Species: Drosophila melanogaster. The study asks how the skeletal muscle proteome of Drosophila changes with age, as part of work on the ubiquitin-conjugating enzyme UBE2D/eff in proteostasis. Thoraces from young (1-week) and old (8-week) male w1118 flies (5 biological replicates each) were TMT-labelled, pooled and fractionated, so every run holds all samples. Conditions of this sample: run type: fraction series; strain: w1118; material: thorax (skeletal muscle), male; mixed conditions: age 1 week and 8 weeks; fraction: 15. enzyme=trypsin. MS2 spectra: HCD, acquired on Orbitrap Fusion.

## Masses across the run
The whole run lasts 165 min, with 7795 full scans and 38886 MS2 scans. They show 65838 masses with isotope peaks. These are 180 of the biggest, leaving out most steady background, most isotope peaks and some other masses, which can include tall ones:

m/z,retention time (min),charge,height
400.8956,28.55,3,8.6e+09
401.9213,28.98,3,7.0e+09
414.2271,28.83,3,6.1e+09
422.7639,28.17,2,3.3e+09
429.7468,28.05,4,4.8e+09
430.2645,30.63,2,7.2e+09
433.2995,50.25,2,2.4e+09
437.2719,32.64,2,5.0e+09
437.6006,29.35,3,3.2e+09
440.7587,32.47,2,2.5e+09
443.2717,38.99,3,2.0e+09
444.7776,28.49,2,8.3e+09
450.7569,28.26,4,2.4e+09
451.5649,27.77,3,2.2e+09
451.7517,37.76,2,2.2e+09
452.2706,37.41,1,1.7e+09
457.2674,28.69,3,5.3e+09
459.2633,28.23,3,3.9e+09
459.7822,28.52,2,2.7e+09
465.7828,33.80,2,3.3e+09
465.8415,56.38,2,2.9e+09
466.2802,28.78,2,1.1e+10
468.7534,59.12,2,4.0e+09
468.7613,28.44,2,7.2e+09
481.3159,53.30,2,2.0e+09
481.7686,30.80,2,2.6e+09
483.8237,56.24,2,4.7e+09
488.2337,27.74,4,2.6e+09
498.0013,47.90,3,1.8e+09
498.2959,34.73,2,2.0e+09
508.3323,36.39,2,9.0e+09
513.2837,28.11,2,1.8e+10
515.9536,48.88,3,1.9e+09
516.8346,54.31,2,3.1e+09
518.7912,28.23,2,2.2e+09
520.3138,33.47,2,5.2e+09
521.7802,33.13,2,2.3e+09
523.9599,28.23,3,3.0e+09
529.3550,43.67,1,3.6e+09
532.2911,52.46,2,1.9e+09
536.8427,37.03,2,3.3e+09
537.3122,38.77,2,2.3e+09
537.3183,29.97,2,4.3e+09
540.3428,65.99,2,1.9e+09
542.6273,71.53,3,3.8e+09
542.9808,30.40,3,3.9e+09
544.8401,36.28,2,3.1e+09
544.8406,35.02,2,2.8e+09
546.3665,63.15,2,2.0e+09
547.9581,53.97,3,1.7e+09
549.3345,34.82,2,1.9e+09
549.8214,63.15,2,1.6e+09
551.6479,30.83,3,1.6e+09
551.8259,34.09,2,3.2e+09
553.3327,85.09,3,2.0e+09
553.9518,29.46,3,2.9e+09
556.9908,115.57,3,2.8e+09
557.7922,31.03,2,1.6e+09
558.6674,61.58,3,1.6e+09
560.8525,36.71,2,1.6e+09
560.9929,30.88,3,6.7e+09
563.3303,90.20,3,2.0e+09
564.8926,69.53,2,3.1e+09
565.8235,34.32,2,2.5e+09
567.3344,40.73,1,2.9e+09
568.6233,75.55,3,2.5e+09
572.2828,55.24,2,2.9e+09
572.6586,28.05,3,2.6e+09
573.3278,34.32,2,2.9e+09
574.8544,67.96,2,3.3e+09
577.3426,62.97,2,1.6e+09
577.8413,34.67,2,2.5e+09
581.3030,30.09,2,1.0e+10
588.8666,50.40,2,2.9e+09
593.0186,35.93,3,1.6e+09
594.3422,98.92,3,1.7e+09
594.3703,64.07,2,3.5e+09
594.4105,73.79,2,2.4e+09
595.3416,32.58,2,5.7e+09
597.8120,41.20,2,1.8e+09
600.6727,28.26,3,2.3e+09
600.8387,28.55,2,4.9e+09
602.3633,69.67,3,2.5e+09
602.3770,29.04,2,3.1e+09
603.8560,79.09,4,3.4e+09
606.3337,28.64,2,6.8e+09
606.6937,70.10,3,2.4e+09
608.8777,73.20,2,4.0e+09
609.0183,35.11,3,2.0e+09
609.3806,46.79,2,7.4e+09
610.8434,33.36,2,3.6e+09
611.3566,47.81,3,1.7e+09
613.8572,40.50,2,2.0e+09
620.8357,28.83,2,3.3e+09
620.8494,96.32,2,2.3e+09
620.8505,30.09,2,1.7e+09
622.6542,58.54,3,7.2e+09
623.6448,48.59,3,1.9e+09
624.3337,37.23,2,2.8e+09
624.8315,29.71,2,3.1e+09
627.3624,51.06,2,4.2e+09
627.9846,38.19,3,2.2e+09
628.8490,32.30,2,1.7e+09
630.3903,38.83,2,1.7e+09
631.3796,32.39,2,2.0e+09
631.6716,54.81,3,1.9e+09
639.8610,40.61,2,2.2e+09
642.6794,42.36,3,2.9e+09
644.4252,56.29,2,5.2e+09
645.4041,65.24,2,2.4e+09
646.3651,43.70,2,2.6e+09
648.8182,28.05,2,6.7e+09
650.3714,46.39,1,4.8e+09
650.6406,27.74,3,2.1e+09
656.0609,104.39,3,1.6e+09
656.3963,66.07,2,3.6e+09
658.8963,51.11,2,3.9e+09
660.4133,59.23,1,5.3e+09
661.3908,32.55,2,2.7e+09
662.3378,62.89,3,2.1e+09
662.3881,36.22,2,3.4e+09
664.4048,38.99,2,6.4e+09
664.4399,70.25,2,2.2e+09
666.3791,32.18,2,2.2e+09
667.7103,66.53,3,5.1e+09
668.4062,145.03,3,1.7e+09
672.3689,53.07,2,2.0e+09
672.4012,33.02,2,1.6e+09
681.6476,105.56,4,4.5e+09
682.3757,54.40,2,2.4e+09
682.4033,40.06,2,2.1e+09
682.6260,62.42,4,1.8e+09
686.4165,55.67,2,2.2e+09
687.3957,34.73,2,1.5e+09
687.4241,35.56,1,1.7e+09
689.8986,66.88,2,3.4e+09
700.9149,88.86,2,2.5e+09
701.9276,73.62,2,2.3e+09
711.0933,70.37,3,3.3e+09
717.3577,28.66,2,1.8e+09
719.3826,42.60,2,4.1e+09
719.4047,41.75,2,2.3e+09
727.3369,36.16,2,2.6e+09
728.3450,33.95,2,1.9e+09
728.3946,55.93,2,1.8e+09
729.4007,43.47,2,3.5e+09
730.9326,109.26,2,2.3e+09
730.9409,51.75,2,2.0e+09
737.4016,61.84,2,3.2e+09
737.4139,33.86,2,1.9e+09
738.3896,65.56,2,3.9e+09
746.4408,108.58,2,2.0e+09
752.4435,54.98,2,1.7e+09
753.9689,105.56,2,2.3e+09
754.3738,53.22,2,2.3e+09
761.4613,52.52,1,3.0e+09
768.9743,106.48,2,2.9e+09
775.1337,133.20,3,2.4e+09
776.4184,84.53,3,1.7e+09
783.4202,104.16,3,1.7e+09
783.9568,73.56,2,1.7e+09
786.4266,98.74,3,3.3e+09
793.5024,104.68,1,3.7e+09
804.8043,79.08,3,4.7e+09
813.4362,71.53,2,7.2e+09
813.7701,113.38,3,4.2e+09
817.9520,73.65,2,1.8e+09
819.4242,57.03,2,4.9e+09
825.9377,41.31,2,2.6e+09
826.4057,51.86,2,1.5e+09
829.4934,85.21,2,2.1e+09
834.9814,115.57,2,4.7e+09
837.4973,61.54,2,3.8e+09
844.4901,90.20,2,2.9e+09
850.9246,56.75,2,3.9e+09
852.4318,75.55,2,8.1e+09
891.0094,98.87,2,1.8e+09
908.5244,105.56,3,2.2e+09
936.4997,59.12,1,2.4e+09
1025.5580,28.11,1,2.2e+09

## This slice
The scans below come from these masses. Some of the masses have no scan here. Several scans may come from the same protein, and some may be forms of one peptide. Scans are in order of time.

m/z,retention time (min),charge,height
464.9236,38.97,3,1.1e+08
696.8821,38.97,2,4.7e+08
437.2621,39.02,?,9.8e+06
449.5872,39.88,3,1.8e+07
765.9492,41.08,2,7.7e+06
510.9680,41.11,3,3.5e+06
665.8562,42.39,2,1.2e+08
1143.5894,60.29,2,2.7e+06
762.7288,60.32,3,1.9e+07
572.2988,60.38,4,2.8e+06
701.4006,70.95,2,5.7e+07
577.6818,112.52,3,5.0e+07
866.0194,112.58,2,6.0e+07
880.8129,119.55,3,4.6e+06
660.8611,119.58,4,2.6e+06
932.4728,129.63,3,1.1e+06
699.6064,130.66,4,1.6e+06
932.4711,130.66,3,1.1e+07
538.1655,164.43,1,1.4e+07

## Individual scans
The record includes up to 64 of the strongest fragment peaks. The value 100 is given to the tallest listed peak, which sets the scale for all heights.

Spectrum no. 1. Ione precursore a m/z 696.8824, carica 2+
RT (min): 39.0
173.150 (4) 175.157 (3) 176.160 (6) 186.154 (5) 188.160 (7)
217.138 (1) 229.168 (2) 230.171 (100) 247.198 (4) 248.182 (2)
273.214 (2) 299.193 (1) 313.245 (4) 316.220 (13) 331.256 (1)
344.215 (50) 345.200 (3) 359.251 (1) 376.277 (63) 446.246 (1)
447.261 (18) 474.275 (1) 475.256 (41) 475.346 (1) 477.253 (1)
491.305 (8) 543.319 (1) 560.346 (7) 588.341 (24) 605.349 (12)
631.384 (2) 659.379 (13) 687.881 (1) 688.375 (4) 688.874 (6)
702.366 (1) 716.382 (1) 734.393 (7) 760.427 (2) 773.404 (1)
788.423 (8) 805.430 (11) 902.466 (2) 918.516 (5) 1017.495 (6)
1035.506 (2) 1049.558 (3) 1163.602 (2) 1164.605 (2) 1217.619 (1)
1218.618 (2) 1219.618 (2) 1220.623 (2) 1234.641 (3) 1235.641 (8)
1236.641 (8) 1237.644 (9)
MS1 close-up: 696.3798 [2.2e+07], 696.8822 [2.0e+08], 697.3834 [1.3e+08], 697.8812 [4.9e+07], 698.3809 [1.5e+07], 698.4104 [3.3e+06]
Match: [TMT6plex]-NMLAENDK[TMT6plex] (confident)
Labelled peaks:
173.150 (4) [none] 175.157 (3) [none] 176.160 (6) [none] 186.154 (5) [none] 188.160 (7) [none]
217.138 (1) [none] 229.168 (2) [none] 230.171 (100) [cleaved tag] 247.198 (4) [none] 248.182 (2) [none]
273.214 (2) [none] 299.193 (1) [none] 313.245 (4) [none] 316.220 (13) [a_1] 331.256 (1) [none]
344.215 (50) [b_1] 345.200 (3) [none] 359.251 (1) [y_1-NH3] 376.277 (63) [y_1] 446.246 (1) [none]
447.261 (18) [a_2] 474.275 (1) [y_2-NH3] 475.256 (41) [b_2] 475.346 (1) [none] 477.253 (1) [none]
491.305 (8) [y_2] 543.319 (1) [none] 560.346 (7) [a_3] 588.341 (24) [b_3] 605.349 (12) [y_3]
631.384 (2) [a_4] 659.379 (13) [b_4] 687.881 (1) [prec-H2O 2+] 688.375 (4) [prec-NH3 2+] 688.874 (6) [prec-NH3 2+ iso1]
702.366 (1) [none] 716.382 (1) [y_4-H2O] 734.393 (7) [y_4] 760.427 (2) [a_5] 773.404 (1) [none]
788.423 (8) [b_5] 805.430 (11) [y_5] 902.466 (2) [b_6] 918.516 (5) [y_6] 1017.495 (6) [b_7]
1035.506 (2) [none] 1049.558 (3) [y_7] 1163.602 (2) [none] 1164.605 (2) [none] 1217.619 (1) [none]
1218.618 (2) [none] 1219.618 (2) [none] 1220.623 (2) [none] 1234.641 (3) [none] 1235.641 (8) [none]
1236.641 (8) [none] 1237.644 (9) [none]

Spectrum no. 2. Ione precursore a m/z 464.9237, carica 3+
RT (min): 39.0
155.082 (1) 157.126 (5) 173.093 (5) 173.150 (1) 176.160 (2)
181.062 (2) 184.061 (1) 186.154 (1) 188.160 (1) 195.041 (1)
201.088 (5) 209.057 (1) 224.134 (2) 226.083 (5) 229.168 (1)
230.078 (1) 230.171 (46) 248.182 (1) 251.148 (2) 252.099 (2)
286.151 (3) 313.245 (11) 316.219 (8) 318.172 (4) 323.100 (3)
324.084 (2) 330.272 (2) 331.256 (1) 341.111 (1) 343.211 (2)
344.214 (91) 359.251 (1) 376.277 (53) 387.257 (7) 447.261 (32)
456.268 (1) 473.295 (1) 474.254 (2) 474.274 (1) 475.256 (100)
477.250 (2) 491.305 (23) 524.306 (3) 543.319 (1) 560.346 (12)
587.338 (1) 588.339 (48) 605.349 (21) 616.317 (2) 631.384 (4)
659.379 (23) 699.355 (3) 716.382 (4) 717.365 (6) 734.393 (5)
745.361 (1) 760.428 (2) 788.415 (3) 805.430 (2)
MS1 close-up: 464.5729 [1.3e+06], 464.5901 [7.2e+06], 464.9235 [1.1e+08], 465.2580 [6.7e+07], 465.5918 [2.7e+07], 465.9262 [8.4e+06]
The same neutral mass as scan 1, at another charge and at about the same time. Recurring here: that scan's b_3, b_4, b_5, y_1, y_2, y_3, y_4 and y_5.
Match: [TMT6plex]-NMLAENDK[TMT6plex] (confident)
Labelled peaks:
155.082 (1) [none] 157.126 (5) [none] 173.093 (5) [AE-CO internal] 173.150 (1) [none] 176.160 (2) [none]
181.062 (2) [none] 184.061 (1) [none] 186.154 (1) [none] 188.160 (1) [none] 195.041 (1) [none]
201.088 (5) [AE internal] 209.057 (1) [none] 224.134 (2) [none] 226.083 (5) [none] 229.168 (1) [none]
230.078 (1) [ND internal] 230.171 (46) [cleaved tag] 248.182 (1) [none] 251.148 (2) [none] 252.099 (2) [none]
286.151 (3) [none] 313.245 (11) [none] 316.219 (8) [a_1] 318.172 (4) [none] 323.100 (3) [none]
324.084 (2) [none] 330.272 (2) [none] 331.256 (1) [none] 341.111 (1) [none] 343.211 (2) [none]
344.214 (91) [b_1] 359.251 (1) [y_1-NH3] 376.277 (53) [y_1] 387.257 (7) [none] 447.261 (32) [a_2]
456.268 (1) [none] 473.295 (1) [y_2-H2O] 474.254 (2) [none] 474.274 (1) [y_2-NH3] 475.256 (100) [b_2]
477.250 (2) [none] 491.305 (23) [y_2] 524.306 (3) [none] 543.319 (1) [none] 560.346 (12) [a_3]
587.338 (1) [y_3-H2O] 588.339 (48) [b_3] 605.349 (21) [y_3] 616.317 (2) [none] 631.384 (4) [a_4]
659.379 (23) [b_4] 699.355 (3) [none] 716.382 (4) [y_4-H2O] 717.365 (6) [y_4-NH3] 734.393 (5) [y_4]
745.361 (1) [none] 760.428 (2) [a_5] 788.415 (3) [b_5] 805.430 (2) [y_5]

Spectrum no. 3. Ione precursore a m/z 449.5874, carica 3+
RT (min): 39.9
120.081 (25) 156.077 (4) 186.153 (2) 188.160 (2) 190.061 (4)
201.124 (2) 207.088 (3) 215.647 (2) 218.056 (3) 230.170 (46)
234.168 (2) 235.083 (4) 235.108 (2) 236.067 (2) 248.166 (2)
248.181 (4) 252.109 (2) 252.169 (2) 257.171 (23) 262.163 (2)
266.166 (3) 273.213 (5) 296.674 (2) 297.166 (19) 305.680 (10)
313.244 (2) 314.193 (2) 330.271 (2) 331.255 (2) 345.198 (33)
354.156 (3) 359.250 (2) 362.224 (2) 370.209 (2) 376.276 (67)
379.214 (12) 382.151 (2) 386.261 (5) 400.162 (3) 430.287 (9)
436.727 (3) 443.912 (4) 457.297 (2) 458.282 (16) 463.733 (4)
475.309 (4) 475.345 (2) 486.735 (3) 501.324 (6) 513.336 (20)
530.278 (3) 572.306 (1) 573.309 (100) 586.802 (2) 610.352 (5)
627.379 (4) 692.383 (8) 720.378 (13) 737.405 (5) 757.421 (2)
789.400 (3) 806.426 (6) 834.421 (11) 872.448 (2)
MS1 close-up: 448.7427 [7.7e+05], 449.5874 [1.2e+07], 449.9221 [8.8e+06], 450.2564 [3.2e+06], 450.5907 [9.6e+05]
Match: [TMT6plex]-DIDFNHK[TMT6plex] (confident)
Labelled peaks:
120.081 (25) [Imm-F] 156.077 (4) [none] 186.153 (2) [none] 188.160 (2) [none] 190.061 (4) [none]
201.124 (2) [none] 207.088 (3) [none] 215.647 (2) [none] 218.056 (3) [none] 230.170 (46) [cleaved tag]
234.168 (2) [none] 235.083 (4) [none] 235.108 (2) [none] 236.067 (2) [none] 248.166 (2) [none]
248.181 (4) [none] 252.109 (2) [NH internal] 252.169 (2) [none] 257.171 (23) [y_2 2+] 262.163 (2) [none]
266.166 (3) [none] 273.213 (5) [none] 296.674 (2) [none] 297.166 (19) [none] 305.680 (10) [y_3-NH3 2+]
313.244 (2) [none] 314.193 (2) [y_3 2+] 330.271 (2) [none] 331.255 (2) [none] 345.198 (33) [b_1]
354.156 (3) [none] 359.250 (2) [y_1-NH3] 362.224 (2) [none] 370.209 (2) [none] 376.276 (67) [y_1]
379.214 (12) [y_4-NH3 2+] 382.151 (2) [none] 386.261 (5) [none] 400.162 (3) [none] 430.287 (9) [a_2]
436.727 (3) [y_5-NH3 2+] 443.912 (4) [prec-NH3 3+] 457.297 (2) [none] 458.282 (16) [b_2] 463.733 (4) [none]
475.309 (4) [none] 475.345 (2) [none] 486.735 (3) [none] 501.324 (6) [none] 513.336 (20) [y_2]
530.278 (3) [none] 572.306 (1) [none] 573.309 (100) [b_3] 586.802 (2) [none] 610.352 (5) [y_3-NH3]
627.379 (4) [y_3] 692.383 (8) [a_4] 720.378 (13) [b_4] 737.405 (5) [none] 757.421 (2) [y_4-NH3]
789.400 (3) [none] 806.426 (6) [a_5] 834.421 (11) [b_5] 872.448 (2) [y_5-NH3]

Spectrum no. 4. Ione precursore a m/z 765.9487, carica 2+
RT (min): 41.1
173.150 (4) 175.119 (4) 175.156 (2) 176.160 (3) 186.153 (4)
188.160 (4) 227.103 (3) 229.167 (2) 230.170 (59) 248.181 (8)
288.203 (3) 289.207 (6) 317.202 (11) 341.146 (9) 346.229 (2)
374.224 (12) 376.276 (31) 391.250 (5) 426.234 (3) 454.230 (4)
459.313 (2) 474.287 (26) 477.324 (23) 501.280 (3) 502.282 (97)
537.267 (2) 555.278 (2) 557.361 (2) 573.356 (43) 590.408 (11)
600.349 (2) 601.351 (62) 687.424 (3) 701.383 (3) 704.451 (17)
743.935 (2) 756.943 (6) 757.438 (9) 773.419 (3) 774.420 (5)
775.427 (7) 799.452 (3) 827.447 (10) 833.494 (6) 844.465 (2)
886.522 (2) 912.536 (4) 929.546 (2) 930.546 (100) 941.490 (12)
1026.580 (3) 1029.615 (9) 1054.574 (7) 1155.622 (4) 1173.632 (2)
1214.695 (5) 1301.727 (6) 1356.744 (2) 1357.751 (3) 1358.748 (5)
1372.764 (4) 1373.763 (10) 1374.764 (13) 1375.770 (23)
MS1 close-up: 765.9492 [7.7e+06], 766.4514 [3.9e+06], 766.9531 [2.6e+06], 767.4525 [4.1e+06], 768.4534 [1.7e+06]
Match: [TMT6plex]-SGQVPENLTK[TMT6plex] (confident)
Labelled peaks:
173.150 (4) [none] 175.119 (4) [none] 175.156 (2) [none] 176.160 (3) [none] 186.153 (4) [none]
188.160 (4) [none] 227.103 (3) [PE internal] 229.167 (2) [none] 230.170 (59) [cleaved tag] 248.181 (8) [none]
288.203 (3) [none] 289.207 (6) [a_1] 317.202 (11) [b_1] 341.146 (9) [PEN internal] 346.229 (2) [a_2]
374.224 (12) [b_2] 376.276 (31) [y_1] 391.250 (5) [none] 426.234 (3) [none] 454.230 (4) [QVPE internal]
459.313 (2) [y_2-H2O] 474.287 (26) [a_3] 477.324 (23) [y_2] 501.280 (3) [none] 502.282 (97) [b_3]
537.267 (2) [none] 555.278 (2) [PENLT internal] 557.361 (2) [none] 573.356 (43) [a_4] 590.408 (11) [y_3]
600.349 (2) [none] 601.351 (62) [b_4] 687.424 (3) [y_4-NH3] 701.383 (3) [none] 704.451 (17) [y_4]
743.935 (2) [none] 756.943 (6) [prec-H2O 2+] 757.438 (9) [prec-NH3 2+] 773.419 (3) [none] 774.420 (5) [none]
775.427 (7) [none] 799.452 (3) [a_6] 827.447 (10) [b_6] 833.494 (6) [y_5] 844.465 (2) [none]
886.522 (2) [none] 912.536 (4) [y_6-H2O] 929.546 (2) [none] 930.546 (100) [y_6] 941.490 (12) [b_7]
1026.580 (3) [a_8] 1029.615 (9) [y_7] 1054.574 (7) [b_8] 1155.622 (4) [b_9] 1173.632 (2) [none]
1214.695 (5) [y_9] 1301.727 (6) [none] 1356.744 (2) [none] 1357.751 (3) [none] 1358.748 (5) [none]
1372.764 (4) [none] 1373.763 (10) [none] 1374.764 (13) [none] 1375.770 (23) [none]

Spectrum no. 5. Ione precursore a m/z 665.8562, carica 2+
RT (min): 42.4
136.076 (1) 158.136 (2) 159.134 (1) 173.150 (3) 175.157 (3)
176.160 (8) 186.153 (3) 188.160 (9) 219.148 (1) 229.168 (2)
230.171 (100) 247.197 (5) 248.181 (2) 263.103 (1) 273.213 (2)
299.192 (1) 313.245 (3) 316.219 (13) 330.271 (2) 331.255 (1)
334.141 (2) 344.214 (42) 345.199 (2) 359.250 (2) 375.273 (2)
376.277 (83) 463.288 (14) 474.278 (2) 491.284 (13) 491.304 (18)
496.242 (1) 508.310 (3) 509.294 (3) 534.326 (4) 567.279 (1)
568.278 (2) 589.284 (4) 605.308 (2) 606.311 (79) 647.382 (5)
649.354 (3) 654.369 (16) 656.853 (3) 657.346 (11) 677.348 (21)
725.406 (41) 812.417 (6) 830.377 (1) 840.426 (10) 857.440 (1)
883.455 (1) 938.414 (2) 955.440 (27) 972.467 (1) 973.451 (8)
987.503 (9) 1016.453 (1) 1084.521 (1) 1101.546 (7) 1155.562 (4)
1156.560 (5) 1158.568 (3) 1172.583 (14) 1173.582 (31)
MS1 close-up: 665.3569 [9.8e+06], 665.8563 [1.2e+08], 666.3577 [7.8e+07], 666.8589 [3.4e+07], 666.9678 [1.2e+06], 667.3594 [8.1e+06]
Match: [TMT6plex]-NFDAYDK[TMT6plex] (confident)
Labelled peaks:
136.076 (1) [Imm-Y] 158.136 (2) [none] 159.134 (1) [none] 173.150 (3) [none] 175.157 (3) [none]
176.160 (8) [none] 186.153 (3) [none] 188.160 (9) [none] 219.148 (1) [none] 229.168 (2) [none]
230.171 (100) [cleaved tag] 247.197 (5) [none] 248.181 (2) [none] 263.103 (1) [FD internal] 273.213 (2) [none]
299.192 (1) [none] 313.245 (3) [none] 316.219 (13) [a_1] 330.271 (2) [none] 331.255 (1) [none]
334.141 (2) [FDA internal] 344.214 (42) [b_1] 345.199 (2) [none] 359.250 (2) [y_1-NH3] 375.273 (2) [none]
376.277 (83) [y_1] 463.288 (14) [a_2] 474.278 (2) [y_2-NH3] 491.284 (13) [b_2] 491.304 (18) [y_2]
496.242 (1) [none] 508.310 (3) [none] 509.294 (3) [none] 534.326 (4) [none] 567.279 (1) [none]
568.278 (2) [none] 589.284 (4) [b_3-NH3] 605.308 (2) [none] 606.311 (79) [b_3] 647.382 (5) [none]
649.354 (3) [a_4] 654.369 (16) [y_3] 656.853 (3) [prec-H2O 2+] 657.346 (11) [prec-NH3 2+] 677.348 (21) [b_4]
725.406 (41) [y_4] 812.417 (6) [none] 830.377 (1) [none] 840.426 (10) [none] 857.440 (1) [none]
883.455 (1) [none] 938.414 (2) [b_6-NH3] 955.440 (27) [b_6] 972.467 (1) [none] 973.451 (8) [none]
987.503 (9) [y_6] 1016.453 (1) [none] 1084.521 (1) [none] 1101.546 (7) [none] 1155.562 (4) [none]
1156.560 (5) [none] 1158.568 (3) [none] 1172.583 (14) [none] 1173.582 (31) [none]

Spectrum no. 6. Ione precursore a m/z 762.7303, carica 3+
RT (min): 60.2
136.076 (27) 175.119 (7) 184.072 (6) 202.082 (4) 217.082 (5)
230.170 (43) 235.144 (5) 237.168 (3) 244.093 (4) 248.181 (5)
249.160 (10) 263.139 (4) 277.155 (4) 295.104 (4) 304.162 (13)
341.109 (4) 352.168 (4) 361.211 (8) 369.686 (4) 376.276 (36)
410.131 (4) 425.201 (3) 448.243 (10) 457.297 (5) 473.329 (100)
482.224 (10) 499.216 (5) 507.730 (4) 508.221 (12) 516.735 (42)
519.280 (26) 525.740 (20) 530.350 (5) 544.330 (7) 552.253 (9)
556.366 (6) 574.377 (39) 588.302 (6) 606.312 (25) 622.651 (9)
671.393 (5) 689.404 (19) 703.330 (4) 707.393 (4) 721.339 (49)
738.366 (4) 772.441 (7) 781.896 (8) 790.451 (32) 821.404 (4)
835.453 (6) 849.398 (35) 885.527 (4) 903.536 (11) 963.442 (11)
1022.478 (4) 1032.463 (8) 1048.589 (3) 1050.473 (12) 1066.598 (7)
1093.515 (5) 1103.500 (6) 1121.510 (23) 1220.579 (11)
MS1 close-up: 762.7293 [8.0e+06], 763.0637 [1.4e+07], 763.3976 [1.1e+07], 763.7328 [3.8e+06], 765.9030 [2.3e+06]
Match: [TMT6plex]-MSASDQNSAVYLTDTPK[TMT6plex] (confident)
Labelled peaks:
136.076 (27) [Imm-Y] 175.119 (7) [none] 184.072 (6) [NS-H2O internal] 202.082 (4) [NS internal] 217.082 (5) [TD internal]
230.170 (43) [cleaved tag] 235.144 (5) [VY-CO internal] 237.168 (3) [y_2 2+] 244.093 (4) [DQ internal] 248.181 (5) [none]
249.160 (10) [YL-CO internal] 263.139 (4) [VY internal] 277.155 (4) [YL internal] 295.104 (4) [none] 304.162 (13) [none]
341.109 (4) [none] 352.168 (4) [none] 361.211 (8) [b_1] 369.686 (4) [none] 376.276 (36) [y_1]
410.131 (4) [none] 425.201 (3) [none] 448.243 (10) [b_2] 457.297 (5) [none] 473.329 (100) [y_2]
482.224 (10) [none] 499.216 (5) [none] 507.730 (4) [none] 508.221 (12) [none] 516.735 (42) [none]
519.280 (26) [b_3] 525.740 (20) [none] 530.350 (5) [none] 544.330 (7) [none] 552.253 (9) [none]
556.366 (6) [y_3-H2O] 574.377 (39) [y_3] 588.302 (6) [b_4-H2O] 606.312 (25) [b_4] 622.651 (9) [none]
671.393 (5) [y_4-H2O] 689.404 (19) [y_4] 703.330 (4) [b_5-H2O] 707.393 (4) [none] 721.339 (49) [b_5]
738.366 (4) [none] 772.441 (7) [y_5-H2O] 781.896 (8) [none] 790.451 (32) [y_5] 821.404 (4) [a_6]
835.453 (6) [none] 849.398 (35) [b_6] 885.527 (4) [y_6-H2O] 903.536 (11) [y_6] 963.442 (11) [b_7]
1022.478 (4) [a_8] 1032.463 (8) [b_8-H2O] 1048.589 (3) [y_7-H2O] 1050.473 (12) [b_8] 1066.598 (7) [y_7]
1093.515 (5) [a_9] 1103.500 (6) [b_9-H2O] 1121.510 (23) [b_9] 1220.579 (11) [b_10]

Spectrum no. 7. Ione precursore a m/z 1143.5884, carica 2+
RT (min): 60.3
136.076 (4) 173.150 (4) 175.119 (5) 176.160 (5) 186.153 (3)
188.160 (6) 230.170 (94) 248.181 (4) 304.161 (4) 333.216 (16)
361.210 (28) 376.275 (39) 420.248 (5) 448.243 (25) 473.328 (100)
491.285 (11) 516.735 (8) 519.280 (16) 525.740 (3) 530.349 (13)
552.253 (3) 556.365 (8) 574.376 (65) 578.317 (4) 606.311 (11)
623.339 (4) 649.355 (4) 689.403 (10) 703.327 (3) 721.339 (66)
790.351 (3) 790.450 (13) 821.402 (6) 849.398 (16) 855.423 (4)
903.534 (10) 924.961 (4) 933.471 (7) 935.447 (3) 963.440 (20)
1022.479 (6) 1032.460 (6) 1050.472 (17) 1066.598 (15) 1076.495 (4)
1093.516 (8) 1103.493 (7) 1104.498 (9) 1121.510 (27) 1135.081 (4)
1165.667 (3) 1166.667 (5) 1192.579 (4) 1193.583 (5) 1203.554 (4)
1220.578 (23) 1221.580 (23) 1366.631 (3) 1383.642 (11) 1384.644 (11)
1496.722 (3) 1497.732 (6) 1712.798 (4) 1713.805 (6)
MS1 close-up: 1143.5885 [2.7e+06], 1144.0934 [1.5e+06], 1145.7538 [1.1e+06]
Same neutral mass as scan 6, in a different charge state and at about the same time. The peaks in common include scan 6's b_10, y_1, y_2, y_3, y_4, y_5, y_6 and y_7.
Match: [TMT6plex]-MSASDQNSAVYLTDTPK[TMT6plex] (confident)
Labelled peaks:
136.076 (4) [Imm-Y] 173.150 (4) [none] 175.119 (5) [none] 176.160 (5) [none] 186.153 (3) [none]
188.160 (6) [none] 230.170 (94) [cleaved tag] 248.181 (4) [none] 304.161 (4) [none] 333.216 (16) [a_1]
361.210 (28) [b_1] 376.275 (39) [y_1] 420.248 (5) [a_2] 448.243 (25) [b_2] 473.328 (100) [y_2]
491.285 (11) [a_3] 516.735 (8) [none] 519.280 (16) [b_3] 525.740 (3) [none] 530.349 (13) [none]
552.253 (3) [none] 556.365 (8) [y_3-H2O] 574.376 (65) [y_3] 578.317 (4) [a_4] 606.311 (11) [b_4]
623.339 (4) [none] 649.355 (4) [none] 689.403 (10) [y_4] 703.327 (3) [b_5-H2O] 721.339 (66) [b_5]
790.351 (3) [none] 790.450 (13) [y_5] 821.402 (6) [a_6] 849.398 (16) [b_6] 855.423 (4) [none]
903.534 (10) [y_6] 924.961 (4) [none] 933.471 (7) [none] 935.447 (3) [a_7] 963.440 (20) [b_7]
1022.479 (6) [a_8] 1032.460 (6) [b_8-H2O] 1050.472 (17) [b_8] 1066.598 (15) [y_7] 1076.495 (4) [none]
1093.516 (8) [a_9] 1103.493 (7) [b_9-H2O] 1104.498 (9) [b_9-H2O iso1] 1121.510 (27) [b_9] 1135.081 (4) [prec-NH3 2+]
1165.667 (3) [y_8] 1166.667 (5) [y_8 iso1] 1192.579 (4) [a_10] 1193.583 (5) [none] 1203.554 (4) [b_10-NH3]
1220.578 (23) [b_10] 1221.580 (23) [b_10 iso1] 1366.631 (3) [none] 1383.642 (11) [b_11] 1384.644 (11) [b_11 iso1]
1496.722 (3) [b_12] 1497.732 (6) [b_12 iso1] 1712.798 (4) [b_14] 1713.805 (6) [b_14 iso1]

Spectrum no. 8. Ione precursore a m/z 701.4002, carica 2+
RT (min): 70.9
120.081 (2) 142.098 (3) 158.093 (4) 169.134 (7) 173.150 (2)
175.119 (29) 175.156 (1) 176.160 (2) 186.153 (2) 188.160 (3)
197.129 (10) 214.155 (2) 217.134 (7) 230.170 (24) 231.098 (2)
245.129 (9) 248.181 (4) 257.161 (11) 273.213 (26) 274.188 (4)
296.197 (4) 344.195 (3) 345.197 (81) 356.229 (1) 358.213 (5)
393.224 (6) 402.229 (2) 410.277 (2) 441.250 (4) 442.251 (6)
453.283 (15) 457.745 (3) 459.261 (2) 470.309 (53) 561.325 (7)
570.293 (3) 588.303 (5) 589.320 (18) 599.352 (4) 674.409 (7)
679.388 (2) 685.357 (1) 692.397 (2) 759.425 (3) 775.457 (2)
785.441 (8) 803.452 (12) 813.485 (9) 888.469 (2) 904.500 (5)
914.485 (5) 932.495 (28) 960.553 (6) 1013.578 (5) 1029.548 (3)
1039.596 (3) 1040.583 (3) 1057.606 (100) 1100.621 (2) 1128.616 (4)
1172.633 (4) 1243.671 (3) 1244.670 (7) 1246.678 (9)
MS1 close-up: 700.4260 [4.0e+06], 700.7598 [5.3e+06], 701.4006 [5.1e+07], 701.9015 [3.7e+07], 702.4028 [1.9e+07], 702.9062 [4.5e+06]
Match: [TMT6plex]-DPFLTEPVVR (confident)
Labelled peaks:
120.081 (2) [Imm-F] 142.098 (3) [none] 158.093 (4) [y_1-NH3] 169.134 (7) [PV-CO internal] 173.150 (2) [none]
175.119 (29) [y_1] 175.156 (1) [none] 176.160 (2) [none] 186.153 (2) [none] 188.160 (3) [none]
197.129 (10) [PV internal] 214.155 (2) [none] 217.134 (7) [PF-CO internal] 230.170 (24) [cleaved tag] 231.098 (2) [TE internal]
245.129 (9) [PF internal] 248.181 (4) [none] 257.161 (11) [y_2-NH3] 273.213 (26) [none] 274.188 (4) [y_2]
296.197 (4) [PVV internal] 344.195 (3) [none] 345.197 (81) [b_1] 356.229 (1) [y_3-NH3] 358.213 (5) [PFL internal]
393.224 (6) [none] 402.229 (2) [none] 410.277 (2) [none] 441.250 (4) [none] 442.251 (6) [b_2]
453.283 (15) [y_4-NH3] 457.745 (3) [none] 459.261 (2) [PFLT internal] 470.309 (53) [y_4] 561.325 (7) [a_3]
570.293 (3) [none] 588.303 (5) [PFLTE internal] 589.320 (18) [b_3] 599.352 (4) [y_5] 674.409 (7) [none]
679.388 (2) [none] 685.357 (1) [PFLTEP internal] 692.397 (2) [prec-H2O 2+] 759.425 (3) [none] 775.457 (2) [a_5]
785.441 (8) [b_5-H2O] 803.452 (12) [b_5] 813.485 (9) [y_7] 888.469 (2) [none] 904.500 (5) [a_6]
914.485 (5) [b_6-H2O] 932.495 (28) [b_6] 960.553 (6) [y_8] 1013.578 (5) [none] 1029.548 (3) [b_7]
1039.596 (3) [y_9-H2O] 1040.583 (3) [y_9-NH3] 1057.606 (100) [y_9] 1100.621 (2) [a_8] 1128.616 (4) [b_8]
1172.633 (4) [none] 1243.671 (3) [none] 1244.670 (7) [none] 1246.678 (9) [none]

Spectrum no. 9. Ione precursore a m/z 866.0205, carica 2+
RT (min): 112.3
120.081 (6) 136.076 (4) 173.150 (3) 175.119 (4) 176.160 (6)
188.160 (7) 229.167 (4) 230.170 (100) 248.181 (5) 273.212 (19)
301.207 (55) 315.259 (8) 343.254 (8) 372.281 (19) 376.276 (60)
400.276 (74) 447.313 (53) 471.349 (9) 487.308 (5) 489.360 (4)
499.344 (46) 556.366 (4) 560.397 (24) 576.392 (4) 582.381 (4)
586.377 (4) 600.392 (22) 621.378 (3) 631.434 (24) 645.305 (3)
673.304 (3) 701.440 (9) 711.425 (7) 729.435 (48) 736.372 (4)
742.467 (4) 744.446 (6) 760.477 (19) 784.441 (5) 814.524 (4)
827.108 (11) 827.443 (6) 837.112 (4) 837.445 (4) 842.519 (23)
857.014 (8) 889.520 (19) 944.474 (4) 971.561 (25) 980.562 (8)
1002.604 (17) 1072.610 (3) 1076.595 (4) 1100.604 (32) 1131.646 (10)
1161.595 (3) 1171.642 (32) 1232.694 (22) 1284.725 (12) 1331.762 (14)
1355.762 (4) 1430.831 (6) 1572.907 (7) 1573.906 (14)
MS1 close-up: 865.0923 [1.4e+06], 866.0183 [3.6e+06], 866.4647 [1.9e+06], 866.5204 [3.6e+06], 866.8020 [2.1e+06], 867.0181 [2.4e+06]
Match: [TMT6plex]-AVVTELEEAIAK[TMT6plex] (confident)
Labelled peaks:
120.081 (6) [none] 136.076 (4) [none] 173.150 (3) [none] 175.119 (4) [none] 176.160 (6) [none]
188.160 (7) [none] 229.167 (4) [none] 230.170 (100) [cleaved tag] 248.181 (5) [none] 273.212 (19) [a_1]
301.207 (55) [b_1] 315.259 (8) [none] 343.254 (8) [none] 372.281 (19) [a_2] 376.276 (60) [y_1]
400.276 (74) [b_2] 447.313 (53) [y_2] 471.349 (9) [a_3] 487.308 (5) [none] 489.360 (4) [none]
499.344 (46) [b_3] 556.366 (4) [none] 560.397 (24) [y_3] 576.392 (4) [none] 582.381 (4) [b_4-H2O]
586.377 (4) [none] 600.392 (22) [b_4] 621.378 (3) [none] 631.434 (24) [y_4] 645.305 (3) [none]
673.304 (3) [none] 701.440 (9) [a_5] 711.425 (7) [b_5-H2O] 729.435 (48) [b_5] 736.372 (4) [none]
742.467 (4) [y_5-H2O] 744.446 (6) [none] 760.477 (19) [y_5] 784.441 (5) [none] 814.524 (4) [a_6]
827.108 (11) [none] 827.443 (6) [none] 837.112 (4) [none] 837.445 (4) [none] 842.519 (23) [b_6]
857.014 (8) [prec-H2O 2+] 889.520 (19) [y_6] 944.474 (4) [none] 971.561 (25) [b_7] 980.562 (8) [none]
1002.604 (17) [y_7] 1072.610 (3) [a_8] 1076.595 (4) [none] 1100.604 (32) [b_8] 1131.646 (10) [y_8]
1161.595 (3) [none] 1171.642 (32) [b_9] 1232.694 (22) [y_9] 1284.725 (12) [b_10] 1331.762 (14) [y_10]
1355.762 (4) [b_11] 1430.831 (6) [y_11] 1572.907 (7) [none] 1573.906 (14) [none]

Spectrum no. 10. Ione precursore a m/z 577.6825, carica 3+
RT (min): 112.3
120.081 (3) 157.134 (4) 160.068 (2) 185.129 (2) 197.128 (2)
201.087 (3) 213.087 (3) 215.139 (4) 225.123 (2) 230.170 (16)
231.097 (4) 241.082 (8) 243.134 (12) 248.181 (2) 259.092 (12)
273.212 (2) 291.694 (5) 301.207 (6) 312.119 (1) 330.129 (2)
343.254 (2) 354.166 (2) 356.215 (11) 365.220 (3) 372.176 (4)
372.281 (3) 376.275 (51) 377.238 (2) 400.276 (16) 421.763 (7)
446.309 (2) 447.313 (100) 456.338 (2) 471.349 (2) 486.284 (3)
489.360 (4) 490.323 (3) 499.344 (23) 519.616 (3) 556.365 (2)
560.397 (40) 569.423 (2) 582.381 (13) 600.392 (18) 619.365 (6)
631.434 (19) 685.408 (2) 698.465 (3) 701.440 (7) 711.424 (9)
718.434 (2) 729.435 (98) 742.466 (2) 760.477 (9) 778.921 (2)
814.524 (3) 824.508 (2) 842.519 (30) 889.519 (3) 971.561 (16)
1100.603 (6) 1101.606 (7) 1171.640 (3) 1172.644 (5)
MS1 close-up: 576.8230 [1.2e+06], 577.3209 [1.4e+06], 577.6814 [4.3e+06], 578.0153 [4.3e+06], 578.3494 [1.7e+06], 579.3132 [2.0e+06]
Same neutral mass as scan 9, in a different charge state and at about the same time. The peaks in common include scan 9's b_8, b_9, y_1, y_2, y_3, y_4, y_5 and y_6.
Match: [TMT6plex]-AVVTELEEAIAK[TMT6plex] (confident)
Labelled peaks:
120.081 (3) [none] 157.134 (4) [AI-CO internal] 160.068 (2) [none] 185.129 (2) [AI internal] 197.128 (2) [none]
201.087 (3) [EA internal] 213.087 (3) [TE-H2O internal] 215.139 (4) [EL-CO internal] 225.123 (2) [EL-H2O internal] 230.170 (16) [cleaved tag]
231.097 (4) [TE internal] 241.082 (8) [EE-H2O internal] 243.134 (12) [EL internal] 248.181 (2) [none] 259.092 (12) [EE internal]
273.212 (2) [a_1] 291.694 (5) [none] 301.207 (6) [b_1] 312.119 (1) [EEA-H2O internal] 330.129 (2) [EEA internal]
343.254 (2) [none] 354.166 (2) [ELE-H2O internal] 356.215 (11) [none] 365.220 (3) [none] 372.176 (4) [ELE internal]
372.281 (3) [a_2] 376.275 (51) [y_1] 377.238 (2) [none] 400.276 (16) [b_2] 421.763 (7) [none]
446.309 (2) [none] 447.313 (100) [y_2] 456.338 (2) [none] 471.349 (2) [a_3] 486.284 (3) [none]
489.360 (4) [none] 490.323 (3) [none] 499.344 (23) [b_3] 519.616 (3) [none] 556.365 (2) [none]
560.397 (40) [y_3] 569.423 (2) [none] 582.381 (13) [b_4-H2O] 600.392 (18) [b_4] 619.365 (6) [none]
631.434 (19) [y_4] 685.408 (2) [none] 698.465 (3) [none] 701.440 (7) [a_5] 711.424 (9) [b_5-H2O]
718.434 (2) [none] 729.435 (98) [b_5] 742.466 (2) [y_5-H2O] 760.477 (9) [y_5] 778.921 (2) [none]
814.524 (3) [a_6] 824.508 (2) [b_6-H2O] 842.519 (30) [b_6] 889.519 (3) [y_6] 971.561 (16) [b_7]
1100.603 (6) [b_8] 1101.606 (7) [b_8 iso1] 1171.640 (3) [b_9] 1172.644 (5) [none]

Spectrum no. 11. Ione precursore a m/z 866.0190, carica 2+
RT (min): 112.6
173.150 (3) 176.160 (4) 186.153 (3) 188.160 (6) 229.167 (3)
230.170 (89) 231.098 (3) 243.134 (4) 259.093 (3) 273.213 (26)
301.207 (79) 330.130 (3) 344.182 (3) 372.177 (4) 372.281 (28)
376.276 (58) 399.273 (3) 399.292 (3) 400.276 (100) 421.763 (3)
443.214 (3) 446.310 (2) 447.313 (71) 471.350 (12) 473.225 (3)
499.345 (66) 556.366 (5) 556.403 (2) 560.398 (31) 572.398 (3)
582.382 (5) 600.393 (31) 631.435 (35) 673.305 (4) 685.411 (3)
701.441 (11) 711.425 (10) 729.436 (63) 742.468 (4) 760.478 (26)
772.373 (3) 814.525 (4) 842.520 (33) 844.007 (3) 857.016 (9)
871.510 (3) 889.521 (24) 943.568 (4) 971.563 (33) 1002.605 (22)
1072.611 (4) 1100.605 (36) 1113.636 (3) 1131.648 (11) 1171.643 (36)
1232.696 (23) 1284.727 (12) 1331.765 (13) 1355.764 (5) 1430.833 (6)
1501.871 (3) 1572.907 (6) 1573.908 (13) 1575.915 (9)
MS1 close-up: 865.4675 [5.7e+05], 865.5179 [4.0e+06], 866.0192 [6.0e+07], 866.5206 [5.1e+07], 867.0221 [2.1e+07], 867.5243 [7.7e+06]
The same neutral mass as scan 10, at another charge and at about the same time. Shared peaks include that scan's b_8, b_9, y_1, y_2, y_3, y_4, y_5 and y_6.
Match: [TMT6plex]-AVVTELEEAIAK[TMT6plex] (confident)
Labelled peaks:
173.150 (3) [none] 176.160 (4) [none] 186.153 (3) [none] 188.160 (6) [none] 229.167 (3) [none]
230.170 (89) [cleaved tag] 231.098 (3) [TE internal] 243.134 (4) [EL internal] 259.093 (3) [EE internal] 273.213 (26) [a_1]
301.207 (79) [b_1] 330.130 (3) [EEA internal] 344.182 (3) [TEL internal] 372.177 (4) [ELE internal] 372.281 (28) [a_2]
376.276 (58) [y_1] 399.273 (3) [none] 399.292 (3) [none] 400.276 (100) [b_2] 421.763 (3) [none]
443.214 (3) [LEEA internal] 446.310 (2) [none] 447.313 (71) [y_2] 471.350 (12) [a_3] 473.225 (3) [TELE internal]
499.345 (66) [b_3] 556.366 (5) [none] 556.403 (2) [none] 560.398 (31) [y_3] 572.398 (3) [a_4]
582.382 (5) [b_4-H2O] 600.393 (31) [b_4] 631.435 (35) [y_4] 673.305 (4) [none] 685.411 (3) [none]
701.441 (11) [a_5] 711.425 (10) [b_5-H2O] 729.436 (63) [b_5] 742.468 (4) [y_5-H2O] 760.478 (26) [y_5]
772.373 (3) [none] 814.525 (4) [a_6] 842.520 (33) [b_6] 844.007 (3) [none] 857.016 (9) [prec-H2O 2+]
871.510 (3) [y_6-H2O] 889.521 (24) [y_6] 943.568 (4) [a_7] 971.563 (33) [b_7] 1002.605 (22) [y_7]
1072.611 (4) [a_8] 1100.605 (36) [b_8] 1113.636 (3) [y_8-H2O] 1131.648 (11) [y_8] 1171.643 (36) [b_9]
1232.696 (23) [y_9] 1284.727 (12) [b_10] 1331.765 (13) [y_10] 1355.764 (5) [b_11] 1430.833 (6) [y_11]
1501.871 (3) [none] 1572.907 (6) [none] 1573.908 (13) [none] 1575.915 (9) [none]

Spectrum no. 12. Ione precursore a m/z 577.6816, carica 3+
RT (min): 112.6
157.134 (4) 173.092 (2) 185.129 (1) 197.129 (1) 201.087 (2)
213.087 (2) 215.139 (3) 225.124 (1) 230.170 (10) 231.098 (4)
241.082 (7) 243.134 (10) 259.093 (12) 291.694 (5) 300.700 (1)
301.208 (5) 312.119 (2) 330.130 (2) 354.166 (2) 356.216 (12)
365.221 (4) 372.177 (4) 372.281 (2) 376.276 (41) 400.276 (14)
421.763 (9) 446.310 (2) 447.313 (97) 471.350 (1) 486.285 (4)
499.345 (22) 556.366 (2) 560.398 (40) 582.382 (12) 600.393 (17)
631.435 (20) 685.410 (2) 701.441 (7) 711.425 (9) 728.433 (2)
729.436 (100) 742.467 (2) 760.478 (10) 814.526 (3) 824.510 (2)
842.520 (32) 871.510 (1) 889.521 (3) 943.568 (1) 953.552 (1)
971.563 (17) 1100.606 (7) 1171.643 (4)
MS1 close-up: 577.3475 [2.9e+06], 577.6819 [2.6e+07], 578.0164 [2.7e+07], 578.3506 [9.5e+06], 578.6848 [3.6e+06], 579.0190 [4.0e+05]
Same neutral mass as scan 11, at another charge and at about the same time. Shared peaks include scan 11's b_8, b_9, y_1, y_2, y_3, y_4, y_5 and y_6.
Match: [TMT6plex]-AVVTELEEAIAK[TMT6plex] (confident)
Labelled peaks:
157.134 (4) [AI-CO internal] 173.092 (2) [EA-CO internal] 185.129 (1) [AI internal] 197.129 (1) [none] 201.087 (2) [EA internal]
213.087 (2) [TE-H2O internal] 215.139 (3) [EL-CO internal] 225.124 (1) [EL-H2O internal] 230.170 (10) [cleaved tag] 231.098 (4) [TE internal]
241.082 (7) [EE-H2O internal] 243.134 (10) [EL internal] 259.093 (12) [EE internal] 291.694 (5) [none] 300.700 (1) [none]
301.208 (5) [b_1] 312.119 (2) [EEA-H2O internal] 330.130 (2) [EEA internal] 354.166 (2) [ELE-H2O internal] 356.216 (12) [none]
365.221 (4) [none] 372.177 (4) [ELE internal] 372.281 (2) [a_2] 376.276 (41) [y_1] 400.276 (14) [b_2]
421.763 (9) [none] 446.310 (2) [none] 447.313 (97) [y_2] 471.350 (1) [a_3] 486.285 (4) [none]
499.345 (22) [b_3] 556.366 (2) [none] 560.398 (40) [y_3] 582.382 (12) [b_4-H2O] 600.393 (17) [b_4]
631.435 (20) [y_4] 685.410 (2) [none] 701.441 (7) [a_5] 711.425 (9) [b_5-H2O] 728.433 (2) [none]
729.436 (100) [b_5] 742.467 (2) [y_5-H2O] 760.478 (10) [y_5] 814.526 (3) [a_6] 824.510 (2) [b_6-H2O]
842.520 (32) [b_6] 871.510 (1) [y_6-H2O] 889.521 (3) [y_6] 943.568 (1) [a_7] 953.552 (1) [b_7-H2O]
971.563 (17) [b_7] 1100.606 (7) [b_8] 1171.643 (4) [b_9]

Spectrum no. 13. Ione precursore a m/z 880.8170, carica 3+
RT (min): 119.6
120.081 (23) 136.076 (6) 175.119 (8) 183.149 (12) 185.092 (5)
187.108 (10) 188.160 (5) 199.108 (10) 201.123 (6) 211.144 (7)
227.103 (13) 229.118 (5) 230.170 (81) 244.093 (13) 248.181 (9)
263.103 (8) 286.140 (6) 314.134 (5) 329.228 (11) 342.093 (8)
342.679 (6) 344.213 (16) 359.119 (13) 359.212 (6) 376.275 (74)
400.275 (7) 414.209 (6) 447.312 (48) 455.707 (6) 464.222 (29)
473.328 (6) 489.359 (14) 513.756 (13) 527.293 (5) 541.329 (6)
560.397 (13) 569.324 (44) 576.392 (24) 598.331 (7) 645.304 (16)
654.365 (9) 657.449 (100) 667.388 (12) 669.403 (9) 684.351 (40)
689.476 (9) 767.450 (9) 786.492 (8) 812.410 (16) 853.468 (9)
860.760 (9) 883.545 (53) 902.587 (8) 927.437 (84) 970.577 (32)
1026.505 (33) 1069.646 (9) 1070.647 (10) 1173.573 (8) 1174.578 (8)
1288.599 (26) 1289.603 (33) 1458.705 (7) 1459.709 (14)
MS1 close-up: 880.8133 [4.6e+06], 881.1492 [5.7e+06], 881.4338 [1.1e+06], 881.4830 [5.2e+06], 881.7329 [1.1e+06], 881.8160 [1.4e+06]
Match: [TMT6plex]-GGPQDQDVFDLGLVSPEPLAK[TMT6plex] (confident)
Labelled peaks:
120.081 (23) [Imm-F] 136.076 (6) [none] 175.119 (8) [none] 183.149 (12) [PL-CO internal] 185.092 (5) [SP internal]
187.108 (10) [VS internal] 188.160 (5) [none] 199.108 (10) [PE-CO internal] 201.123 (6) [DL-CO internal] 211.144 (7) [PL internal]
227.103 (13) [PE internal] 229.118 (5) [DL internal] 230.170 (81) [cleaved tag] 244.093 (13) [QD internal] 248.181 (9) [none]
263.103 (8) [FD internal] 286.140 (6) [DLG internal] 314.134 (5) [SPE internal] 329.228 (11) [y_4 2+] 342.093 (8) [none]
342.679 (6) [none] 344.213 (16) [b_2] 359.119 (13) [DQD internal] 359.212 (6) [none] 376.275 (74) [y_1]
400.275 (7) [none] 414.209 (6) [none] 447.312 (48) [y_2] 455.707 (6) [none] 464.222 (29) [none]
473.328 (6) [none] 489.359 (14) [none] 513.756 (13) [none] 527.293 (5) [none] 541.329 (6) [a_4]
560.397 (13) [y_3] 569.324 (44) [b_4] 576.392 (24) [none] 598.331 (7) [none] 645.304 (16) [none]
654.365 (9) [none] 657.449 (100) [y_4] 667.388 (12) [none] 669.403 (9) [none] 684.351 (40) [b_5]
689.476 (9) [none] 767.450 (9) [none] 786.492 (8) [y_5] 812.410 (16) [b_6] 853.468 (9) [none]
860.760 (9) [none] 883.545 (53) [y_6] 902.587 (8) [none] 927.437 (84) [b_7] 970.577 (32) [y_7]
1026.505 (33) [b_8] 1069.646 (9) [y_8] 1070.647 (10) [y_8 iso1] 1173.573 (8) [b_9] 1174.578 (8) [b_9 iso1]
1288.599 (26) [b_10] 1289.603 (33) [b_10 iso1] 1458.705 (7) [b_12] 1459.709 (14) [none]

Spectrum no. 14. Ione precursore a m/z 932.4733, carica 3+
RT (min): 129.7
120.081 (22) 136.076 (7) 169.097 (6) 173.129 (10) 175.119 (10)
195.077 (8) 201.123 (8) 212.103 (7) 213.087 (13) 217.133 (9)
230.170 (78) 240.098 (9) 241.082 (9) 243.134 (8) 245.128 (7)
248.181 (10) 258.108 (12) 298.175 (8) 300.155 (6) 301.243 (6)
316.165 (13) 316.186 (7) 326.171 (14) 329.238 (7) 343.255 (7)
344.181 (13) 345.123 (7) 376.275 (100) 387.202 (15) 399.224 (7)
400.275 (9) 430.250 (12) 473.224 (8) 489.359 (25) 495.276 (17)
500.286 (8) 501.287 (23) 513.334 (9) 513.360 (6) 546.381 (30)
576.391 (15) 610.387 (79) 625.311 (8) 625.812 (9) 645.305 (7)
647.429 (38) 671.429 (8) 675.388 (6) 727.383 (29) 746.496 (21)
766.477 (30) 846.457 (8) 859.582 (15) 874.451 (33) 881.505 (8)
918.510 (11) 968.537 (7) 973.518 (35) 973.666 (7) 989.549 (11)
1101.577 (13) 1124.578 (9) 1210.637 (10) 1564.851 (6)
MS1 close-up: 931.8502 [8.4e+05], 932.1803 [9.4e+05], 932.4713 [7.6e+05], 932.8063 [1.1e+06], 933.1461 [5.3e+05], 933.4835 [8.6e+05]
Match: [Acetyl]-TSIEENPFAALLQEGANSDGVPHK[TMT6plex] (fairly confident)
Labelled peaks:
120.081 (22) [Imm-F] 136.076 (7) [none] 169.097 (6) [none] 173.129 (10) [none] 175.119 (10) [none]
195.077 (8) [none] 201.123 (8) [none] 212.103 (7) [none] 213.087 (13) [b_2-H2O] 217.133 (9) [none]
230.170 (78) [cleaved tag] 240.098 (9) [EGA-H2O internal] 241.082 (9) [none] 243.134 (8) [none] 245.128 (7) [none]
248.181 (10) [none] 258.108 (12) [EGA internal] 298.175 (8) [none] 300.155 (6) [none] 301.243 (6) [none]
316.165 (13) [PFA internal] 316.186 (7) [a_3] 326.171 (14) [b_3-H2O] 329.238 (7) [none] 343.255 (7) [none]
344.181 (13) [b_3] 345.123 (7) [none] 376.275 (100) [y_1] 387.202 (15) [PFAA internal] 399.224 (7) [none]
400.275 (9) [none] 430.250 (12) [none] 473.224 (8) [b_4] 489.359 (25) [none] 495.276 (17) [none]
500.286 (8) [PFAAL internal] 501.287 (23) [none] 513.334 (9) [y_2] 513.360 (6) [none] 546.381 (30) [none]
576.391 (15) [none] 610.387 (79) [y_3] 625.311 (8) [none] 625.812 (9) [none] 645.305 (7) [none]
647.429 (38) [none] 671.429 (8) [none] 675.388 (6) [none] 727.383 (29) [none] 746.496 (21) [none]
766.477 (30) [y_5] 846.457 (8) [none] 859.582 (15) [none] 874.451 (33) [none] 881.505 (8) [y_6]
918.510 (11) [none] 968.537 (7) [y_7] 973.518 (35) [none] 973.666 (7) [none] 989.549 (11) [none]
1101.577 (13) [none] 1124.578 (9) [none] 1210.637 (10) [y_10] 1564.851 (6) [none]

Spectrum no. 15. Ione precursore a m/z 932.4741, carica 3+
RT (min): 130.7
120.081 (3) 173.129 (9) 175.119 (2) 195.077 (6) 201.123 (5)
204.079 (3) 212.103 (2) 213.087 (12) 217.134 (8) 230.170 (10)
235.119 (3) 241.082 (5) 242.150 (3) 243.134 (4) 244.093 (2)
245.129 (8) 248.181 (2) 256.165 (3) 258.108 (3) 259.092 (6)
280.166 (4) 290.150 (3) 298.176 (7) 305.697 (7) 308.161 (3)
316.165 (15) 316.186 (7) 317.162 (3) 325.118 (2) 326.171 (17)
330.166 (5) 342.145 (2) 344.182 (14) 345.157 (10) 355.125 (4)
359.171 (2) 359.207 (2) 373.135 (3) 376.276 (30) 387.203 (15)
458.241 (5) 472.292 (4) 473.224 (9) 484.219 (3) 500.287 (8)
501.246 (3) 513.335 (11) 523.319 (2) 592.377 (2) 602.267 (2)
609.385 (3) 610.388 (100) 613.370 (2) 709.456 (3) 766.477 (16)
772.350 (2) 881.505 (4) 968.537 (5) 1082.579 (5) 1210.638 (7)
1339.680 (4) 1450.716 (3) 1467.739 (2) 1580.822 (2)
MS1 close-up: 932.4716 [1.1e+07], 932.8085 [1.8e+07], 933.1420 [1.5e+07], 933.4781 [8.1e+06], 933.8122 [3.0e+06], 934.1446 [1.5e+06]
Same precursor as scan 14. Recurring here: that scan's b_4, y_1, y_2, y_3, y_5, y_6, y_7 and y_10.
Match: [Acetyl]-TSIEENPFAALLQEGANSDGVPHK[TMT6plex] (confident)
Labelled peaks:
120.081 (3) [Imm-F] 173.129 (9) [SI-CO internal] 175.119 (2) [none] 195.077 (6) [none] 201.123 (5) [SI internal]
204.079 (3) [none] 212.103 (2) [NP internal] 213.087 (12) [b_2-H2O] 217.134 (8) [PF-CO internal] 230.170 (10) [cleaved tag]
235.119 (3) [PH internal] 241.082 (5) [EE-H2O internal] 242.150 (3) [LQ internal] 243.134 (4) [IE internal] 244.093 (2) [EN internal]
245.129 (8) [PF internal] 248.181 (2) [none] 256.165 (3) [AAL internal] 258.108 (3) [QE internal] 259.092 (6) [EE internal]
280.166 (4) [none] 290.150 (3) [FAA internal] 298.176 (7) [none] 305.697 (7) [y_3 2+] 308.161 (3) [none]
316.165 (15) [PFA internal] 316.186 (7) [a_3] 317.162 (3) [none] 325.118 (2) [none] 326.171 (17) [b_3-H2O]
330.166 (5) [SIE internal] 342.145 (2) [none] 344.182 (14) [b_3] 345.157 (10) [none] 355.125 (4) [EEN-H2O internal]
359.171 (2) [NPF internal] 359.207 (2) [none] 373.135 (3) [EEN internal] 376.276 (30) [y_1] 387.203 (15) [PFAA internal]
458.241 (5) [none] 472.292 (4) [none] 473.224 (9) [b_4] 484.219 (3) [none] 500.287 (8) [PFAAL internal]
501.246 (3) [none] 513.335 (11) [y_2] 523.319 (2) [none] 592.377 (2) [y_3-H2O] 602.267 (2) [b_5]
609.385 (3) [none] 610.388 (100) [y_3] 613.370 (2) [PFAALL internal] 709.456 (3) [y_4] 766.477 (16) [y_5]
772.350 (2) [none] 881.505 (4) [y_6] 968.537 (5) [y_7] 1082.579 (5) [y_8] 1210.638 (7) [y_10]
1339.680 (4) [y_11] 1450.716 (3) [y_12-NH3] 1467.739 (2) [y_12] 1580.822 (2) [y_13]

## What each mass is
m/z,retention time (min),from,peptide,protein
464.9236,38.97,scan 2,[TMT6plex]-NMLAENDK[TMT6plex],Fkbp14
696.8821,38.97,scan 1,[TMT6plex]-NMLAENDK[TMT6plex],Fkbp14
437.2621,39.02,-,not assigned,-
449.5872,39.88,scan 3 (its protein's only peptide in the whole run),[TMT6plex]-DIDFNHK[TMT6plex],ninaC (rests on one peptide)
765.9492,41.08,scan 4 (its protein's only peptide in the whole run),[TMT6plex]-SGQVPENLTK[TMT6plex],mRpL46 (rests on one peptide)
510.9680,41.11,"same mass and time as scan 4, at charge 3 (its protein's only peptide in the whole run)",[TMT6plex]-SGQVPENLTK[TMT6plex],mRpL46 (rests on one peptide)
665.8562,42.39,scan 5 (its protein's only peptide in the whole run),[TMT6plex]-NFDAYDK[TMT6plex],sni (rests on one peptide)
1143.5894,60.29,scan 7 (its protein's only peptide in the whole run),[TMT6plex]-MSASDQNSAVYLTDTPK[TMT6plex],TrpRS (rests on one peptide)
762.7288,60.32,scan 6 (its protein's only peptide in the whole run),[TMT6plex]-MSASDQNSAVYLTDTPK[TMT6plex],TrpRS (rests on one peptide)
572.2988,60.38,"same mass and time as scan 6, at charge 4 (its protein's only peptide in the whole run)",[TMT6plex]-MSASDQNSAVYLTDTPK[TMT6plex],TrpRS (rests on one peptide)
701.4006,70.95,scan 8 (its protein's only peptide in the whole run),[TMT6plex]-DPFLTEPVVR,wdb (rests on one peptide)
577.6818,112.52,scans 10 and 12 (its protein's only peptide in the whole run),[TMT6plex]-AVVTELEEAIAK[TMT6plex],sel (rests on one peptide)
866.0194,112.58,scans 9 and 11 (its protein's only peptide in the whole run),[TMT6plex]-AVVTELEEAIAK[TMT6plex],sel (rests on one peptide)
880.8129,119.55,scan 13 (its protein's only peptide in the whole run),[TMT6plex]-GGPQDQDVFDLGLVSPEPLAK[TMT6plex],Chitinase domain-containing protein 1 (Q95RR3) (rests on one peptide)
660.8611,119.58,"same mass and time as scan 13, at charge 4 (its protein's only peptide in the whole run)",[TMT6plex]-GGPQDQDVFDLGLVSPEPLAK[TMT6plex],Chitinase domain-containing protein 1 (Q95RR3) (rests on one peptide)
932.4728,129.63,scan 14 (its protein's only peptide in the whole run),[Acetyl]-TSIEENPFAALLQEGANSDGVPHK[TMT6plex],Ube4A (rests on one peptide)
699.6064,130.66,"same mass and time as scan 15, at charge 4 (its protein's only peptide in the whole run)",[Acetyl]-TSIEENPFAALLQEGANSDGVPHK[TMT6plex],Ube4A (rests on one peptide)
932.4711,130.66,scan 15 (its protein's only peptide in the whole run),[Acetyl]-TSIEENPFAALLQEGANSDGVPHK[TMT6plex],Ube4A (rests on one peptide)
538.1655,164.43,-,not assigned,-